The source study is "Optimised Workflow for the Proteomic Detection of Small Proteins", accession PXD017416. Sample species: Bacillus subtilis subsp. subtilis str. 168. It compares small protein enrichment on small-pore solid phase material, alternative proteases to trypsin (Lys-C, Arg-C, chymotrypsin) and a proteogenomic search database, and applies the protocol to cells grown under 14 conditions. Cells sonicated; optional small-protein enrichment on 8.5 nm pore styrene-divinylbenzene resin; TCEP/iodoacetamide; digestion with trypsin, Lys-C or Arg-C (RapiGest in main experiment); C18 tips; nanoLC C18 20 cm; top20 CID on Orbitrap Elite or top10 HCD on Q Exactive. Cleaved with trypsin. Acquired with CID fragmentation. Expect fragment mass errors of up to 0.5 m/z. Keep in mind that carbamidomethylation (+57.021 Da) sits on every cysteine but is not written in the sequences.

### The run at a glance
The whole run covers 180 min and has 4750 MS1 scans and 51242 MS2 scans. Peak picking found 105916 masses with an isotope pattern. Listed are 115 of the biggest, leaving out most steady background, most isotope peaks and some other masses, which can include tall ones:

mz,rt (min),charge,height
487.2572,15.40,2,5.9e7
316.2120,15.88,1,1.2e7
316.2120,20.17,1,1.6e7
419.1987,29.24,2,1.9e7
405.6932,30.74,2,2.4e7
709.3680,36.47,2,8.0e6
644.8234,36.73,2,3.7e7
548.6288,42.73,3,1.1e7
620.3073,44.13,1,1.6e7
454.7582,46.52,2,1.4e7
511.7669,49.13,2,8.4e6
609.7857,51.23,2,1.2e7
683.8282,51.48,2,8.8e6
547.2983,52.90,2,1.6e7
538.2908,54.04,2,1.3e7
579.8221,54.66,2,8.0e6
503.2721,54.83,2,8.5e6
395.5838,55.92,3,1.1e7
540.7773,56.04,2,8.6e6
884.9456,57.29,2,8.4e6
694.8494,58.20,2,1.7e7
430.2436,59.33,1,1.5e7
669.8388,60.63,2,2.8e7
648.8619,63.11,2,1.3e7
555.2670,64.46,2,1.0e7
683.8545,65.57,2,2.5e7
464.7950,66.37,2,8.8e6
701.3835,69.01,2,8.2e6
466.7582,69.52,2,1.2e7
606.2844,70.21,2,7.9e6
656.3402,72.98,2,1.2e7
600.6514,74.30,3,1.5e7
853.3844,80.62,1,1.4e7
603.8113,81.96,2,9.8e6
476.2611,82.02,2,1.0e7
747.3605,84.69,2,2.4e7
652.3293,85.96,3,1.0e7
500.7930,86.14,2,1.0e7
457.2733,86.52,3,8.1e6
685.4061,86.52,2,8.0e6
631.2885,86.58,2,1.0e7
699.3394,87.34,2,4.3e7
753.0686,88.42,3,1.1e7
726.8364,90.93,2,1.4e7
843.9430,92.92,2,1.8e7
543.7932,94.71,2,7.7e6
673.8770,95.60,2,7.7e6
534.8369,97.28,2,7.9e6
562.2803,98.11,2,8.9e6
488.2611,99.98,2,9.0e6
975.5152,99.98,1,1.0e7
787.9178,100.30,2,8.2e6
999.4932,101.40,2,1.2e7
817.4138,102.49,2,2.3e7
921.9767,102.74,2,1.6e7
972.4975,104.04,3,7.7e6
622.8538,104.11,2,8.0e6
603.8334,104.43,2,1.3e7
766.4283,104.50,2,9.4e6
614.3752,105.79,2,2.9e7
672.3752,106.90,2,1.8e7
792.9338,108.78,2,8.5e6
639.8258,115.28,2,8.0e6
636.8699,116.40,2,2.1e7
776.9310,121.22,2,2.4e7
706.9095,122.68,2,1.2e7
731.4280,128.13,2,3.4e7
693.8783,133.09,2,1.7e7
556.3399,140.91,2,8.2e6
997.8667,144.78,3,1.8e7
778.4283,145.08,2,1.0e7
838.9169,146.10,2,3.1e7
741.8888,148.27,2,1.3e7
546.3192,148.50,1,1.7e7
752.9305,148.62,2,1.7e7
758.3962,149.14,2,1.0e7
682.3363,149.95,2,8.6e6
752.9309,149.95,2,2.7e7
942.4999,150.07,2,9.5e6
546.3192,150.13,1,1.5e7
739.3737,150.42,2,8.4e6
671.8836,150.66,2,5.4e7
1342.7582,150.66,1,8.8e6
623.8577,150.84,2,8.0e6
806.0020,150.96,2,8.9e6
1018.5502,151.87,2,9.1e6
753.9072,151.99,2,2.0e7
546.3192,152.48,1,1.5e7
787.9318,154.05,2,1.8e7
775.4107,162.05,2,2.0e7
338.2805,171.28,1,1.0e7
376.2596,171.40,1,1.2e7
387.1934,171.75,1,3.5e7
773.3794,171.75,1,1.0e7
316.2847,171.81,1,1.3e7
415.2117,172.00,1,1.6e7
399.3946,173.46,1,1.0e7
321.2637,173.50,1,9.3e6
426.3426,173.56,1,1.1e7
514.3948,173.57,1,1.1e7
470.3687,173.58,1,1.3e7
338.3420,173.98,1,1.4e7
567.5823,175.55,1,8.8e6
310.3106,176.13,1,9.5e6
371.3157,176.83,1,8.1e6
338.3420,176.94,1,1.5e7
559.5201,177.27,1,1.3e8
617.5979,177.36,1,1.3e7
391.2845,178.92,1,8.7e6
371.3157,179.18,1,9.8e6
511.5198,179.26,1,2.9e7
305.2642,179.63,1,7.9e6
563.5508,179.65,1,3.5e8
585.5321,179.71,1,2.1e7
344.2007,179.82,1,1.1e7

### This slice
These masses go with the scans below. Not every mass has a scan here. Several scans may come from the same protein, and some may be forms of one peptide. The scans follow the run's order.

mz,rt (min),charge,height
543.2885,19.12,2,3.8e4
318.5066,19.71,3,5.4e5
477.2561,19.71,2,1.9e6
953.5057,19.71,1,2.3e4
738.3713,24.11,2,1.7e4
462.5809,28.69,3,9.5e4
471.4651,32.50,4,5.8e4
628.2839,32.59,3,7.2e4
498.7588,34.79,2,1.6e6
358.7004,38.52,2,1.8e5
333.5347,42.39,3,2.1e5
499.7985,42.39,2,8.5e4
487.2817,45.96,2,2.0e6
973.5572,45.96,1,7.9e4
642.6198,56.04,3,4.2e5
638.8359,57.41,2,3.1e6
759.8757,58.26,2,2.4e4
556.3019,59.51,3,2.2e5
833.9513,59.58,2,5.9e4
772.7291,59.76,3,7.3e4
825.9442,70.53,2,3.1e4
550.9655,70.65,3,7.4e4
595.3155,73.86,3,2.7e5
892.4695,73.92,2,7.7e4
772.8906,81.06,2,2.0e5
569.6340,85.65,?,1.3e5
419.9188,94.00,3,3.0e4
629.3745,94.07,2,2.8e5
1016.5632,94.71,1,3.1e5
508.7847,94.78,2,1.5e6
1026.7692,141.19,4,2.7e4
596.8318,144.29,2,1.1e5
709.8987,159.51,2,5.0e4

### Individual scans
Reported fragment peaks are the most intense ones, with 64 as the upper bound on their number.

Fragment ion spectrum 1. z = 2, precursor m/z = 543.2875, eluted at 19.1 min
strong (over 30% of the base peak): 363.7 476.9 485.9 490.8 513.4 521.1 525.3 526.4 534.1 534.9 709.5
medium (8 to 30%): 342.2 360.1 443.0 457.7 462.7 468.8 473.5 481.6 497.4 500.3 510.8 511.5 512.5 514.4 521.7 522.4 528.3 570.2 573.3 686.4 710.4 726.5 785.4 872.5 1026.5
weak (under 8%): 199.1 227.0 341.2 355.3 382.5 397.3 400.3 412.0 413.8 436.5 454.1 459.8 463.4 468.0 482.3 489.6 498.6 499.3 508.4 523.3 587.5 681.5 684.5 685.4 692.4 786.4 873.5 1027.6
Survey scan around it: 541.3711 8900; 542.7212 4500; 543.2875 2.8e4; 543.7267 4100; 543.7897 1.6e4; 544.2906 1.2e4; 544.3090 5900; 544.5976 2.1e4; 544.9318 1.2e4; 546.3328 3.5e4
Putative IDs: unknown

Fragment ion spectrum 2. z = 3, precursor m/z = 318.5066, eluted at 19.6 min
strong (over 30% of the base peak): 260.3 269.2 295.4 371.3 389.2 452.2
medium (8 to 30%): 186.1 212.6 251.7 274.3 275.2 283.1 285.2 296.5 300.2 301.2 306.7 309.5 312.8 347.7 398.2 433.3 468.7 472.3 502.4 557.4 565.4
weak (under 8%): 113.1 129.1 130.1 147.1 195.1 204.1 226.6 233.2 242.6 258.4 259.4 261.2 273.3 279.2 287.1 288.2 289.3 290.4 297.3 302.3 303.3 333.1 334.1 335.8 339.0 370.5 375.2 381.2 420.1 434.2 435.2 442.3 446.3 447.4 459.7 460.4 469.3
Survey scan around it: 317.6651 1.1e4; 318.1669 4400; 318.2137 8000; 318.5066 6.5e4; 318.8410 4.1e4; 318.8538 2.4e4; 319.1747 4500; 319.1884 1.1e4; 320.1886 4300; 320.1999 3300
Putative IDs:
1) NHEALEIK	near certain, 99%
Protein: Large ribosomal subunit protein uL10 (rplJ, P42923)
Peak identities:
  147.1 y1
  251.7 y4++
  260.3 y2
  274.3 b5-H2O++
  283.1 b5++
  312.8 precursor-H2O+++
  347.7 b6++
  381.2 b3
  389.2 y3
  452.2 b4
  502.4 y4
  565.4 b5

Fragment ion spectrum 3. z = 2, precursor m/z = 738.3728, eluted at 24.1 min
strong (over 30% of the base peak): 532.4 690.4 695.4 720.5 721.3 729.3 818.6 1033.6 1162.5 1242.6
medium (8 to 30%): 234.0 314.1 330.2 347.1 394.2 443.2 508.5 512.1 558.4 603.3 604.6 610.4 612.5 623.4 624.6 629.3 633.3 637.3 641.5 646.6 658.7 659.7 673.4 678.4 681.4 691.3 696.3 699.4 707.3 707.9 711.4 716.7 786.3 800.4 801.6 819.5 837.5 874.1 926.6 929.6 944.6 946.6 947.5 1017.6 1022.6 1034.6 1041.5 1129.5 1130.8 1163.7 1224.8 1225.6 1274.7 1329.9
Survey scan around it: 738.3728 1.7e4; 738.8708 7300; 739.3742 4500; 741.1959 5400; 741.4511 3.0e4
Putative IDs:
1) LAEESQQSAGQISK	near certain, 99%
Protein: Methyl-accepting chemotaxis protein TlpC (tlpC, P39209)
Peak identities:
  234.0 y2
  314.1 b3
  330.2 y3-NH3
  347.1 y3
  443.2 b4
  532.4 y5
  603.3 y6
  646.6 y12++
  690.4 y7
  691.3 y7 M+1
  729.3 precursor-H2O++
  786.3 b7
  818.6 y8
  819.5 y8 M+1
  929.6 y9-NH3
  944.6 b9
  946.6 y9
  947.5 y9 M+1
  1033.6 y10
  1034.6 y10 M+1
  1129.5 b11
  1162.5 y11
  1242.6 b12

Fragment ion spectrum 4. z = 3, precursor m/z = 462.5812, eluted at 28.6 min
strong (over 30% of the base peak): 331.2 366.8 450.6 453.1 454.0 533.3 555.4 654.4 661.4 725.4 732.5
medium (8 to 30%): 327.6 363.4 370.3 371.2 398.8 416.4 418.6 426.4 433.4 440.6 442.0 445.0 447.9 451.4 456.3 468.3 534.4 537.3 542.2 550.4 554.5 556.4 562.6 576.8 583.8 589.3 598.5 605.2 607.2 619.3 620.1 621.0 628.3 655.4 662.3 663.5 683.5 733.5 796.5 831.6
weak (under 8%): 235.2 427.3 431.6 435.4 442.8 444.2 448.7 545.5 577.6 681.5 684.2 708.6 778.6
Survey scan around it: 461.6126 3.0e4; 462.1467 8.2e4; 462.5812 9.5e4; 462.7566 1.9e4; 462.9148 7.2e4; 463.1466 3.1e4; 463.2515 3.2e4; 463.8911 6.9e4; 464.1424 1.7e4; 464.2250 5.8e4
Putative IDs:
1) (+43.01)-RLGYQAVSPHSK	likely, 80%
Protein: Quinol oxidase subunit 2 (qoxA, P34957), if the peptide is right
Peak identities:
  331.2 b5++
  363.4 y7++
  366.8 b6++
  370.3 b3
  371.2 y3
  416.4 b7++
  468.3 y4
  533.3 b4
  534.4 b4 M+1
  537.3 y10++ or y5-H2O
  555.4 y5
  556.4 y5 M+1
  576.8 b10++
  654.4 y6
  655.4 y6 M+1
  661.4 b5
  662.3 b5 M+1
  725.4 y7
  732.5 b6
  733.5 b6 M+1
  831.6 b7

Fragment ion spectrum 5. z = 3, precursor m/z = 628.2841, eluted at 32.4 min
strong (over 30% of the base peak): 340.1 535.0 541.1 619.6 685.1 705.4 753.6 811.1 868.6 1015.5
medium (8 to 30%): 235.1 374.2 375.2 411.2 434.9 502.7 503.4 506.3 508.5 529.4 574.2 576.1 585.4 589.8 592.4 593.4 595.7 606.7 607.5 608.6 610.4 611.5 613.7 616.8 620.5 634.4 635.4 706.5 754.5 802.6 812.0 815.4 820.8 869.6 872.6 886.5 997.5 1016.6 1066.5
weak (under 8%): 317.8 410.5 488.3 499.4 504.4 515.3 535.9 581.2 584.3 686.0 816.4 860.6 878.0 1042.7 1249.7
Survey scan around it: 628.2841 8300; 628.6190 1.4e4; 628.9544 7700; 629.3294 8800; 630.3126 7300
Putative IDs:
1) YVDHGQDAEYAMEARK	near certain, 99%
Protein: Quinol oxidase subunit 2 (qoxA, P34957)
Peak identities:
  317.8 y5++
  374.2 y3
  434.9 y7++ or b8-H2O++
  502.7 y13+++
  503.4 y4
  504.4 y4 M+1
  508.5 b9++
  515.3 b4
  535.0 y9++
  541.1 y14+++
  589.8 b10++
  592.4 y10++
  634.4 y5
  635.4 y5 M+1
  685.1 y12++
  705.4 y6
  706.5 y6 M+1
  753.6 y13++
  811.1 y14++
  815.4 b7
  816.4 b7 M+1
  868.6 y7
  886.5 b8
  997.5 y8
  1015.5 b9
  1016.6 b9 M+1
  1249.7 b11

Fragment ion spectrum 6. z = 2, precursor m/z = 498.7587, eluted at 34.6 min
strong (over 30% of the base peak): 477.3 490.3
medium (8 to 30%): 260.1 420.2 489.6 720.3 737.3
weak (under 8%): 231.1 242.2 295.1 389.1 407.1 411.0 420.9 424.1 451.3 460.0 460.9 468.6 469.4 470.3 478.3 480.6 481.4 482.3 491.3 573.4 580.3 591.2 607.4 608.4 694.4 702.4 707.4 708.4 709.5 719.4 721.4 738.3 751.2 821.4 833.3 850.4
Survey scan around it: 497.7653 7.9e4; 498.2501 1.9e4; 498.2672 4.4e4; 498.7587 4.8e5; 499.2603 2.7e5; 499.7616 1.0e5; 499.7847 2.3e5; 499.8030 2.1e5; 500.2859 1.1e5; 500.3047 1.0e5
Putative IDs:
1) (+43.01)-NHEALEIK	very likely, 90%
Protein: Large ribosomal subunit protein uL10 (rplJ, P42923)
Peak identities:
  260.1 y2
  420.2 y7++
  424.1 b3
  477.3 b4-H2O
  489.6 precursor-H2O++
  573.4 y5
  702.4 y6
  720.3 b6-NH3
  721.4 b6-NH3 M+1
  737.3 b6
  738.3 b6 M+1

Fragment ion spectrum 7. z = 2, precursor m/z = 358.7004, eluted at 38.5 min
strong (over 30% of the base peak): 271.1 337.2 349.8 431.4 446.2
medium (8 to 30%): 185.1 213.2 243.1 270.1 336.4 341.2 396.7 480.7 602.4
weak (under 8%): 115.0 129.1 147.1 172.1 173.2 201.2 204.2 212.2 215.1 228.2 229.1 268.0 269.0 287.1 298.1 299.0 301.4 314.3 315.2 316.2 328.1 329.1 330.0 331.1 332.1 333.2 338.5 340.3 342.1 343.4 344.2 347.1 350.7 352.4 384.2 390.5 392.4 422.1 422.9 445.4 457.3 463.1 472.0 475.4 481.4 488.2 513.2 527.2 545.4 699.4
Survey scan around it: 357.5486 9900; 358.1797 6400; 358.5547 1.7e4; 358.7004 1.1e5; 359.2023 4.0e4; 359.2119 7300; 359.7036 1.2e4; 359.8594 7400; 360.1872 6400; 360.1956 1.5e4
Putative IDs:
1) (+43.01)-AGVIEGK	very likely, 90%
Protein: Large ribosomal subunit protein uL10 (rplJ, P42923)
Peak identities:
  115.0 b1
  243.1 a3
  271.1 b3
  315.2 y3-H2O
  333.2 y3
  349.8 precursor-H2O++
  384.2 b4
  446.2 y4
  545.4 y5
  602.4 y6

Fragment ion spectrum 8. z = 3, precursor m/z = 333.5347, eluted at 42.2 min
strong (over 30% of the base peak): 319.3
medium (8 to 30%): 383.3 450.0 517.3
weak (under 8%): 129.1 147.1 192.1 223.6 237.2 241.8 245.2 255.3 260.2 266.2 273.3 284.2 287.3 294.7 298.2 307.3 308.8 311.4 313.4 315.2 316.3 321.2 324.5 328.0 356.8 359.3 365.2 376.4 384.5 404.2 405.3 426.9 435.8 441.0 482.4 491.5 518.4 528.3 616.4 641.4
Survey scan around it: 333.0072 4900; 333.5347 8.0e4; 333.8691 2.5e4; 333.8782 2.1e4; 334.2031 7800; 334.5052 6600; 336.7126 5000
Putative IDs:
1) (-17.03)-QSAIAIATLK	very likely, 90%
Protein: Transcriptional regulator ManR (manR, O31644)
Peak identities:
  273.3 y5++
  284.2 b6++
  319.3 b7++
  383.3 b4
  384.5 b4 M+1
  426.9 b9++

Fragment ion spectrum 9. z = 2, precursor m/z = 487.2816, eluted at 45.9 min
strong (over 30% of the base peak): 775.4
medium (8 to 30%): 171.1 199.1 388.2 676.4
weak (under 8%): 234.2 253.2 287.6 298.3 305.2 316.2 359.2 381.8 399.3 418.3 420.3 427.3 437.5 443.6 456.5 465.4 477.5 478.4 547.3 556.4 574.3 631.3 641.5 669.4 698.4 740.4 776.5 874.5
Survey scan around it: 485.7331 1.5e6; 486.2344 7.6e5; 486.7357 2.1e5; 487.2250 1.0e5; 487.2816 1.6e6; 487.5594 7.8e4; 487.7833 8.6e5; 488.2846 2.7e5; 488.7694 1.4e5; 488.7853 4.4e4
Putative IDs:
1) VVVEEIASK	near certain, 99%
Protein: Large ribosomal subunit protein uL10 (rplJ, P42923)
Peak identities:
  171.1 a2
  199.1 b2
  234.2 y2
  298.3 b3
  305.2 y3
  388.2 y7++
  427.3 b4
  478.4 precursor-H2O++
  547.3 y5
  669.4 b6
  676.4 y6
  740.4 b7
  775.4 y7
  776.5 y7 M+1
  874.5 y8

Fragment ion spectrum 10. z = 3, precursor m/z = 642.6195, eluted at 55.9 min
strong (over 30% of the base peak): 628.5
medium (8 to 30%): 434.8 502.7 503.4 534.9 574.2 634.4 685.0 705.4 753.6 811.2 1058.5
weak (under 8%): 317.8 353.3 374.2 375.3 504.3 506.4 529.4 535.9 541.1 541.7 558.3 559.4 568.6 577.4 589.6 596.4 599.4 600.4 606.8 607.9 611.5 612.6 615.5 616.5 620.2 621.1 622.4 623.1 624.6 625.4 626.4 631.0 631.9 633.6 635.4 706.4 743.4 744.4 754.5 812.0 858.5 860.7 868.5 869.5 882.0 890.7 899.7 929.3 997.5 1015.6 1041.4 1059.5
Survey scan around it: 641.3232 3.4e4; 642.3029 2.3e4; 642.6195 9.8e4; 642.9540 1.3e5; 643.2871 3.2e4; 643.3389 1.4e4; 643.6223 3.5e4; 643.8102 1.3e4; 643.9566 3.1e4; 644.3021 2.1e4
Compared with scan 5, this peptide measures about 43.01 Da heavier. Shared peaks include that scan's y6, y7, y8, y9++, y12++, y13++, y13+++ and y14++. Shifted by that mass: scan 5's b4 to 558.3, b7 to 858.5, b9 to 1058.5.
Putative IDs:
1) (+43.01)-YVDHGQDAEYAMEARK	very likely, 85%
Protein: Quinol oxidase subunit 2 (qoxA, P34957)
Peak identities:
  317.8 y5++
  353.3 y6++
  374.2 y3
  434.8 y7++
  502.7 y13+++
  503.4 y4
  504.3 y4 M+1
  534.9 y9++
  558.3 b4
  574.2 y15+++
  616.5 y5-H2O
  634.4 y5
  635.4 y5 M+1
  685.0 y12++
  705.4 y6
  706.4 y6 M+1
  743.4 b6
  753.6 y13++
  811.2 y14++
  858.5 b7
  868.5 y7
  997.5 y8
  1058.5 b9
  1059.5 b9 M+1

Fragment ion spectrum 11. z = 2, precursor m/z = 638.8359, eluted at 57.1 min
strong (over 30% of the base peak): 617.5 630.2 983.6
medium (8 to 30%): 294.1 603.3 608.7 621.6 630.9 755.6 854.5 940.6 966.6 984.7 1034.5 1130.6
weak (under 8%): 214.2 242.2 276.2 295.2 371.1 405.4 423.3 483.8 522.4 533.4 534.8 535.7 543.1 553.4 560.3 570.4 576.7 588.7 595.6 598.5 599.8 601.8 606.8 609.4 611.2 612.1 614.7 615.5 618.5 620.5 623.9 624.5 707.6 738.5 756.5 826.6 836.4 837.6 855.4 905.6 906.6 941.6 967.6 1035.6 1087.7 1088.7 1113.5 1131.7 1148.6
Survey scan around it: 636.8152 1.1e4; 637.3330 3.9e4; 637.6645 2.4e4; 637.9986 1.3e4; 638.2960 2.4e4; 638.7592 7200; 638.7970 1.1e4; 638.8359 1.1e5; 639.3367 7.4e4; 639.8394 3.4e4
Putative IDs: unidentified

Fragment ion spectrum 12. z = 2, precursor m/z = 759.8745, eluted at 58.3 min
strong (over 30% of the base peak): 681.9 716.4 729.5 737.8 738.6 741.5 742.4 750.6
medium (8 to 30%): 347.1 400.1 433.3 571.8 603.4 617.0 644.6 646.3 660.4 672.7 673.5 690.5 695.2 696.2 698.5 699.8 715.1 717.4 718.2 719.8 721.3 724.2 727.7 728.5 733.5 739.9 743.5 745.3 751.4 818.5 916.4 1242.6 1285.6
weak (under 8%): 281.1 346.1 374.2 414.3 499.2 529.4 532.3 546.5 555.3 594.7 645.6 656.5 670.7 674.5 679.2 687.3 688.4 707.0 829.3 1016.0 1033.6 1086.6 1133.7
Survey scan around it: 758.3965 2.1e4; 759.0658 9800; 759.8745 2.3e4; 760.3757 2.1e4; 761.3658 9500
Against scan 3, the neutral mass is about 43.00 Da heavier. The peaks in common include that scan's y3, y5, y6, y7, y8, y10 and y12++. Moved by the same mass: scan 3's b7 to 829.3, b12 to 1285.6.
Putative IDs:
1) (+43.01)-LAEESQQSAGQISK	very likely, 85%
Protein: Methyl-accepting chemotaxis protein TlpC (tlpC, P39209)
Peak identities:
  347.1 y3
  532.3 y5
  555.3 b5-H2O
  603.4 y6
  646.3 y12++
  681.9 y13++
  690.5 y7
  750.6 precursor-H2O++
  818.5 y8
  829.3 b7
  916.4 b8
  1033.6 y10
  1285.6 b12

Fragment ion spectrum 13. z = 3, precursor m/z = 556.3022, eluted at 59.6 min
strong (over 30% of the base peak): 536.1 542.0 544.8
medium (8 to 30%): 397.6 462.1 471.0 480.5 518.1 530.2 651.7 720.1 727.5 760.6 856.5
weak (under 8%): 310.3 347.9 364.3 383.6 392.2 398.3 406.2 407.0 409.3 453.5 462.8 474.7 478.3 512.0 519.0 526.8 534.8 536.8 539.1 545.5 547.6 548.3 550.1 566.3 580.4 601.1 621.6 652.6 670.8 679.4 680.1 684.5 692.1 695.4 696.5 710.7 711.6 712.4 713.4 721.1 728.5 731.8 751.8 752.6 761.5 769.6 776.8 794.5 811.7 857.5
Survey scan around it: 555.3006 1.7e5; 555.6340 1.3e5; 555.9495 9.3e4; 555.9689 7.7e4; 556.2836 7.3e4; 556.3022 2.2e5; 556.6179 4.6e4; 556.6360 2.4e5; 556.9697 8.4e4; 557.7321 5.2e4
Putative IDs:
1) QLREANVEFK(+43.01)VYK	very likely, 90%
Protein: Large ribosomal subunit protein uL10 (rplJ, P42923)
Peak identities:
  310.3 y2
  397.6 b7-H2O++ or b7-NH3++
  398.3 b3
  409.3 y3
  462.1 b8-H2O++
  471.0 b8++
  544.8 b9++
  712.4 b6
  727.5 y5
  728.5 y5 M+1
  856.5 y6
  857.5 y6 M+1

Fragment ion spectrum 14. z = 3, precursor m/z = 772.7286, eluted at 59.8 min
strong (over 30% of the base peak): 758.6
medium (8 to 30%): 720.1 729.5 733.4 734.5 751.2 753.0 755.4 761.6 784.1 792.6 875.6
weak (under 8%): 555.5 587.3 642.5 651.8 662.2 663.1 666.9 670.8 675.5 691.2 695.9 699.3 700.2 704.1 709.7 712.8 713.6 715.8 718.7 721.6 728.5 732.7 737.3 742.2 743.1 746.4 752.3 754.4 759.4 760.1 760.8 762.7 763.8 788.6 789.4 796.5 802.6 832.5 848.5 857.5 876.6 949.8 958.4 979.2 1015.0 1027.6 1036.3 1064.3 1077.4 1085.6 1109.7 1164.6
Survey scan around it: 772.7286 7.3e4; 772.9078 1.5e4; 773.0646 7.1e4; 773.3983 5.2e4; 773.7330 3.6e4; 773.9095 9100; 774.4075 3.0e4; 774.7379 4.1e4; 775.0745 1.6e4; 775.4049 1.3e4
Putative IDs:
1) RLGYQAVSPHSK(+43.01)TDPFENVK	long shot, 30%
2) (+43.01)-RLGYQAVSPHSKTDPFENVK	long shot, 10%
Protein: Quinol oxidase subunit 2 (qoxA, P34957), if the peptide is right
Peak identities, taking the likeliest candidate:
  721.6 y12++
  733.4 y6
  734.5 y6 M+1
  788.6 b7
  789.4 b7 M+1
  792.6 b14++
  848.5 y7
  857.5 b8-H2O
  875.6 b8
  876.6 b8 M+1
  979.2 b17++
  1085.6 b19++
  1109.7 b10

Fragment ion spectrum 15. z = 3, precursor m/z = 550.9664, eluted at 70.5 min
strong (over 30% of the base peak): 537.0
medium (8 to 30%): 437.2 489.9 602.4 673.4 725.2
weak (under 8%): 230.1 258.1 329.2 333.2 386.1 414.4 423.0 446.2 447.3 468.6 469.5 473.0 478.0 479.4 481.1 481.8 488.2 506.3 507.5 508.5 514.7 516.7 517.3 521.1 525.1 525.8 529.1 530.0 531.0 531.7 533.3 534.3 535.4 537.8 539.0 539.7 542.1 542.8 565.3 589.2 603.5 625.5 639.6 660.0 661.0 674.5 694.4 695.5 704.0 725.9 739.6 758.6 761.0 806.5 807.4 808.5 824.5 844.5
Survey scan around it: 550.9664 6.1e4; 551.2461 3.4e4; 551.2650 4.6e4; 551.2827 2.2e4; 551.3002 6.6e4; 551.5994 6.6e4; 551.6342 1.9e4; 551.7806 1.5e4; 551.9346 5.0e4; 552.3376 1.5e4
Putative IDs:
1) NHEALEIK(+43.01)AGVIEGK	very likely, 90%
Protein: Large ribosomal subunit protein uL10 (rplJ, P42923)
Peak identities:
  423.0 y8++
  446.2 y4
  447.3 y4 M+1
  479.4 y9++
  489.9 b8++
  602.4 y6
  660.0 b12++
  673.4 y7
  674.5 y7 M+1
  694.4 b6
  695.5 b6 M+1
  807.4 b7
  808.5 b7 M+1
  844.5 y8

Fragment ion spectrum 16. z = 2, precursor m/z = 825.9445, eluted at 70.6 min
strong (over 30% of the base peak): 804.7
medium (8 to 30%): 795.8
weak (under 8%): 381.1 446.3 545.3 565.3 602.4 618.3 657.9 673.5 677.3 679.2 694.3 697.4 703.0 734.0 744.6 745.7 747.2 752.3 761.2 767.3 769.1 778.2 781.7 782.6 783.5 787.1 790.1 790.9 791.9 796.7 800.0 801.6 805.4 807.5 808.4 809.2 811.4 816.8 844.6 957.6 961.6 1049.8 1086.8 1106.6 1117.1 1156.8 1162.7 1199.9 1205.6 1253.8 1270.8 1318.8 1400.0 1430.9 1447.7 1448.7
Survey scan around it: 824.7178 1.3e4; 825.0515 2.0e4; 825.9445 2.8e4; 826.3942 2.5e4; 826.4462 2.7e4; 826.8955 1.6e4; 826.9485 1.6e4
Same neutral mass as scan 15, in a different charge state and at about the same time. The peaks in common include that scan's b6, b7, y6 and y7.
Putative IDs:
1) NHEALEIK(+43.01)AGVIEGK	very likely, 90%
Protein: Large ribosomal subunit protein uL10 (rplJ, P42923)
Peak identities:
  602.4 y6
  673.5 y7
  694.3 b6
  807.5 b7
  1086.8 y10
  1199.9 y11
  1270.8 y12
  1318.8 b12

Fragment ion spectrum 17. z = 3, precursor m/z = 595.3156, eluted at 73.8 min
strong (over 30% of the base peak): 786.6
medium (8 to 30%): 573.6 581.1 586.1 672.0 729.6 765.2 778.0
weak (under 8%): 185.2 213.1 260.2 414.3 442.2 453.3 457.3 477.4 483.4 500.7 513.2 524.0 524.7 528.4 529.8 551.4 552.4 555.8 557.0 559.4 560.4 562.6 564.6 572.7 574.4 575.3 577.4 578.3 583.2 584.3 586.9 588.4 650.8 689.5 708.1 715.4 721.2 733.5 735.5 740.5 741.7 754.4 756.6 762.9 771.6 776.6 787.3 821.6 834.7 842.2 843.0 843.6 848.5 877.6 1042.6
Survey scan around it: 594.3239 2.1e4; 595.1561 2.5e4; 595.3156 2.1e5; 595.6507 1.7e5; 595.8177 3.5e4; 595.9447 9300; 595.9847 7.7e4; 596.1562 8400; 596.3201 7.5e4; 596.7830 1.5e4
Putative IDs:
1) VLNDFAK(+43.01)NHEALEIK	very likely, 85%
Protein: Large ribosomal subunit protein uL10 (rplJ, P42923)
Peak identities:
  185.2 a2
  213.1 b2
  573.6 y5
  574.4 y5 M+1
  672.0 y11++
  729.6 y12++
  762.9 b13++
  786.6 y13++
  843.0 y14++

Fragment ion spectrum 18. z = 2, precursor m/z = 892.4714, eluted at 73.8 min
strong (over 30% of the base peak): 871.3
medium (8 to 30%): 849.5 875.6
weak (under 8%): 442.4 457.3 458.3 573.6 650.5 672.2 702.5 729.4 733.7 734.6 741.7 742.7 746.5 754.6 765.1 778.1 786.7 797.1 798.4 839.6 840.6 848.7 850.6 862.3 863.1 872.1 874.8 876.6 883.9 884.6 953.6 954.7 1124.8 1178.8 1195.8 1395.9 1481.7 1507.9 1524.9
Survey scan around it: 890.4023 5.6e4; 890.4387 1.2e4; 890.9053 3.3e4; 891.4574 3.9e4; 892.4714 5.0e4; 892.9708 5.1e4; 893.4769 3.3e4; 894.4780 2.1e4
Putative IDs:
1) VLNDFAK(+43.01)NHEALEIK	toss-up, 40%
Protein: Large ribosomal subunit protein uL10 (rplJ, P42923), if the peptide is right
Peak identities:
  672.2 y11++
  702.5 y6
  786.7 y13++
  839.6 y7
  840.6 y7 M+1
  953.6 y8
  954.7 y8 M+1
  1524.9 b13

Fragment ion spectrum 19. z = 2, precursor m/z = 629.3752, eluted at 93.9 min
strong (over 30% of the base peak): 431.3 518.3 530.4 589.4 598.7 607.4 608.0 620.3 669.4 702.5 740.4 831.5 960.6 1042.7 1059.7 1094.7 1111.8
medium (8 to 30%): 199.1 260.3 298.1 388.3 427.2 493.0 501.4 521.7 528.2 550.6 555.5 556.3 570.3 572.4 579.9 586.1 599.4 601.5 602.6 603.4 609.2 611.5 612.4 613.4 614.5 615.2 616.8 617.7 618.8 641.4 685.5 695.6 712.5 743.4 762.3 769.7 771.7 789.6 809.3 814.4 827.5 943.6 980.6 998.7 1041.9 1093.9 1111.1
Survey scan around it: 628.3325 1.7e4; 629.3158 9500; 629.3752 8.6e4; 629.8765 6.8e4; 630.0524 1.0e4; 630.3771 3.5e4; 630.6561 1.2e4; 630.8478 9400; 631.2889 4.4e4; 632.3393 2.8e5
Compared with scan 9, this peptide measures about 284.19 Da heavier. Shared peaks include scan 9's b2, b3, b4, b6 and b7. Shifted by that mass: that scan's y2 to 518.3 (y4 here), y3 to 589.4 (y5 here), y5 to 831.5 (y7 here), y6 to 960.6 (y8 here), y7 to 1059.7 (y9 here).
Putative IDs:
1) VVVEEIASK(+43.01)LK	very likely, 90%
Protein: Large ribosomal subunit protein uL10 (rplJ, P42923)
Peak identities:
  199.1 b2
  260.3 y2
  298.1 b3
  427.2 b4
  431.3 y3
  501.4 y4-NH3
  518.3 y4
  530.4 y9++
  556.3 b5
  579.9 y10++
  589.4 y5
  620.3 precursor-H2O++
  641.4 a6
  669.4 b6
  702.5 y6
  740.4 b7
  827.5 b8
  831.5 y7
  960.6 y8
  980.6 b9-H2O
  998.7 b9
  1059.7 y9
  1094.7 b10-NH3
  1111.8 b10

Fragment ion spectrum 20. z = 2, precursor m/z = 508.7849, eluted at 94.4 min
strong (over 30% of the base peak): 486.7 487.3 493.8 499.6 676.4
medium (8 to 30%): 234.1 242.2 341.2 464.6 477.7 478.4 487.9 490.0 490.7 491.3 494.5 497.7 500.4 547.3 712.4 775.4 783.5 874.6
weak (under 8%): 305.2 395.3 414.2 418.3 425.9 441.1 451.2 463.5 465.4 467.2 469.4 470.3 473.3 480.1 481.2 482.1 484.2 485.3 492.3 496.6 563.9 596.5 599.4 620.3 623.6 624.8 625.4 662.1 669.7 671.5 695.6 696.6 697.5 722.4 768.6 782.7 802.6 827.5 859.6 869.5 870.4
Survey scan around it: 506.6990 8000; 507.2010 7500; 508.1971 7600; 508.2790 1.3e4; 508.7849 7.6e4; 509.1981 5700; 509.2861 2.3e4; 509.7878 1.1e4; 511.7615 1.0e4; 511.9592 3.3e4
Relative to scan 9, this peptide measures about 43.01 Da heavier. Shared peaks include scan 9's y2, y3, y5, y6, y7 and y8. Shifted by that mass: scan 9's b2 to 242.2, b3 to 341.2, b4 to 470.3, b6 to 712.4, b7 to 783.5.
Putative IDs:
1) (+43.01)-VVVEEIASK	very likely, 90%
Protein: Large ribosomal subunit protein uL10 (rplJ, P42923)
Peak identities:
  234.1 y2
  242.2 b2
  305.2 y3
  341.2 b3
  418.3 y4
  470.3 b4
  499.6 precursor-H2O++
  547.3 y5
  599.4 b5
  676.4 y6
  712.4 b6
  775.4 y7
  783.5 b7
  870.4 b8
  874.6 y8

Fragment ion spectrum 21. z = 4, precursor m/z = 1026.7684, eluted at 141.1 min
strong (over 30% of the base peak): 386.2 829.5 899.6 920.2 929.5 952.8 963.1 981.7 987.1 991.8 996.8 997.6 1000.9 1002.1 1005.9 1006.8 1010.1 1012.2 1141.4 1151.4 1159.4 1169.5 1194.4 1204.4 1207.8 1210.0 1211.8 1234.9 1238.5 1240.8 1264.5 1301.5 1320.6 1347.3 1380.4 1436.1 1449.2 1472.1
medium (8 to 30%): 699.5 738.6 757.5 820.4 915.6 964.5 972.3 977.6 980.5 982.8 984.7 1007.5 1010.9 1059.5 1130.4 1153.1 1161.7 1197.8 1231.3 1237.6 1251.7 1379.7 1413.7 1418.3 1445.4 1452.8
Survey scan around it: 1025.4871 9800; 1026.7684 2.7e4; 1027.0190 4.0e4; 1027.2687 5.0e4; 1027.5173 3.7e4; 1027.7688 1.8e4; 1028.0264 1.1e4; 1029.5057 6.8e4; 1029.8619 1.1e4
Putative IDs: no confident match

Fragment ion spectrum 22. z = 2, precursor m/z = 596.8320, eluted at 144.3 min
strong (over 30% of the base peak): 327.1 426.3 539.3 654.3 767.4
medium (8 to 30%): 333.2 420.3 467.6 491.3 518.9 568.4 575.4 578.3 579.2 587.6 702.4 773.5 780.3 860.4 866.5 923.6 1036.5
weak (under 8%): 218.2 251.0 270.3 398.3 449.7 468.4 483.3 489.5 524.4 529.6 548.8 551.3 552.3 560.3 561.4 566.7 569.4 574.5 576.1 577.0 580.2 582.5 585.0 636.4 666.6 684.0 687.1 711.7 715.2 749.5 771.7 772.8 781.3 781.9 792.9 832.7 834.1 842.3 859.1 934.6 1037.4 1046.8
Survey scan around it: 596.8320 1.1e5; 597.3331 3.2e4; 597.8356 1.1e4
Putative IDs:
1) (+43.01)-LLGVIYASDAK	very likely, 90%
Protein: Glycine betaine transport ATP-binding protein OpuAA (opuAA, P46920)
Peak identities:
  218.2 y2
  270.3 b2
  327.1 b3
  333.2 y3
  398.3 a4
  420.3 y4
  426.3 b4
  491.3 y5
  518.9 y10++
  539.3 b5
  587.6 precursor-H2O++
  654.3 y6
  702.4 b6
  767.4 y7
  773.5 b7
  860.4 b8
  866.5 y8
  923.6 y9
  1036.5 y10
  1037.4 y10 M+1

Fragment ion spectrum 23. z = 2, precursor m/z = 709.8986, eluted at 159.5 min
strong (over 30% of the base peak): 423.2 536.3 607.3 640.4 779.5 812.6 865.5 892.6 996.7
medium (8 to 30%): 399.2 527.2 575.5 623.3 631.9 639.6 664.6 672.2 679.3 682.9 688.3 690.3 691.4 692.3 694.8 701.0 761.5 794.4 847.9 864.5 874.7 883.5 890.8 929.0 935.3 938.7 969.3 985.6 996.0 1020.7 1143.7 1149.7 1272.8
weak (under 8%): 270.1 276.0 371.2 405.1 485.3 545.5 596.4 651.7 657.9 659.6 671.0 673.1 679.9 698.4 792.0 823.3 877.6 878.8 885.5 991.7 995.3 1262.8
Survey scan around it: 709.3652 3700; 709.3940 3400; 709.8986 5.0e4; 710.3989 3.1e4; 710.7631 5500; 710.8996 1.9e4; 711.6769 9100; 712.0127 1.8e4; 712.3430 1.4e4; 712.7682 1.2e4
Putative IDs:
1) (+43.01)-LIEQLATALFEK	very likely, 90%
Protein: Transcriptional regulator ManR (manR, O31644)
Peak identities:
  270.1 b2
  276.0 y2
  371.2 a3
  399.2 b3
  423.2 y3
  527.2 b4
  536.3 y4
  575.5 y10++
  607.3 y5
  623.3 b5-NH3
  631.9 y11++
  640.4 b5
  690.3 y6-H2O
  691.4 y6-NH3
  701.0 precursor-H2O++
  761.5 y7-H2O
  779.5 y7
  794.4 b7-H2O
  812.6 b7
  865.5 b8-H2O
  883.5 b8
  892.6 y8
  996.7 b9
  1020.7 y9
  1143.7 b10
  1149.7 y10
  1262.8 y11
  1272.8 b11

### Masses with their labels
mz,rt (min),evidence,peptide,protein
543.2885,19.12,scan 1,no label,-
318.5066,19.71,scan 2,NHEALEIK,rplJ
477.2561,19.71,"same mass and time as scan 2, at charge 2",NHEALEIK,rplJ
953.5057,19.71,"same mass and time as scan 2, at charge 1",NHEALEIK,rplJ
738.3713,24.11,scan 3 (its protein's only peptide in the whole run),LAEESQQSAGQISK,tlpC (rests on one peptide)
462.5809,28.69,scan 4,(+43.01)-RLGYQAVSPHSK (uncertain),"qoxA, if the peptide is right"
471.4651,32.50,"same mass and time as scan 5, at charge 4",YVDHGQDAEYAMEARK,qoxA
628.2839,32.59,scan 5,YVDHGQDAEYAMEARK,qoxA
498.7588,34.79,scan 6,(+43.01)-NHEALEIK,rplJ
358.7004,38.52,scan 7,(+43.01)-AGVIEGK,rplJ
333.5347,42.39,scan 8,(-17.03)-QSAIAIATLK,manR
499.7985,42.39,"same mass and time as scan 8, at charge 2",(-17.03)-QSAIAIATLK,manR
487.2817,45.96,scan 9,VVVEEIASK,rplJ
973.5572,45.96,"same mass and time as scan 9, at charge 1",VVVEEIASK,rplJ
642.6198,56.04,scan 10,(+43.01)-YVDHGQDAEYAMEARK,qoxA
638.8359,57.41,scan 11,no label,-
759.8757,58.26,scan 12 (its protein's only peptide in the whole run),(+43.01)-LAEESQQSAGQISK,tlpC (rests on one peptide)
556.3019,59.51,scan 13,QLREANVEFK(+43.01)VYK,rplJ
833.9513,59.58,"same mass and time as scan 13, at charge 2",QLREANVEFK(+43.01)VYK,rplJ
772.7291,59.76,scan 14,RLGYQAVSPHSK(+43.01)TDPFENVK (only a guess),"qoxA, if the peptide is right"
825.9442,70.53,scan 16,NHEALEIK(+43.01)AGVIEGK,rplJ
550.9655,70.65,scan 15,NHEALEIK(+43.01)AGVIEGK,rplJ
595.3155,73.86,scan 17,VLNDFAK(+43.01)NHEALEIK,rplJ
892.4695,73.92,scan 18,VLNDFAK(+43.01)NHEALEIK (only a guess),"rplJ, if the peptide is right"
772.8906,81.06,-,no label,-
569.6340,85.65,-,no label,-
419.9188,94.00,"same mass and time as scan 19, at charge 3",VVVEEIASK(+43.01)LK,rplJ
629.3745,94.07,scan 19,VVVEEIASK(+43.01)LK,rplJ
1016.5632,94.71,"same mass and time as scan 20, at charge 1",(+43.01)-VVVEEIASK,rplJ
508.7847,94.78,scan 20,(+43.01)-VVVEEIASK,rplJ
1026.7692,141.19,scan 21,no label,-
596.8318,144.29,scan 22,(+43.01)-LLGVIYASDAK,opuAA
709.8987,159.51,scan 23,(+43.01)-LIEQLATALFEK,manR

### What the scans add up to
- Scans 2, 6, 7, 9, 13, 15, 16, 17, 19 and 20: 7 peptides of Large ribosomal subunit protein uL10 (rplJ, P42923). These scans cover residues 10-20, 44-56 and 95-116 of its 166 residues. Scan 18 may belong here too.
- Scans 8 and 23: 2 peptides of Transcriptional regulator ManR (manR, O31644). These scans cover residues 529-540 and 578-587 of its 648 residues.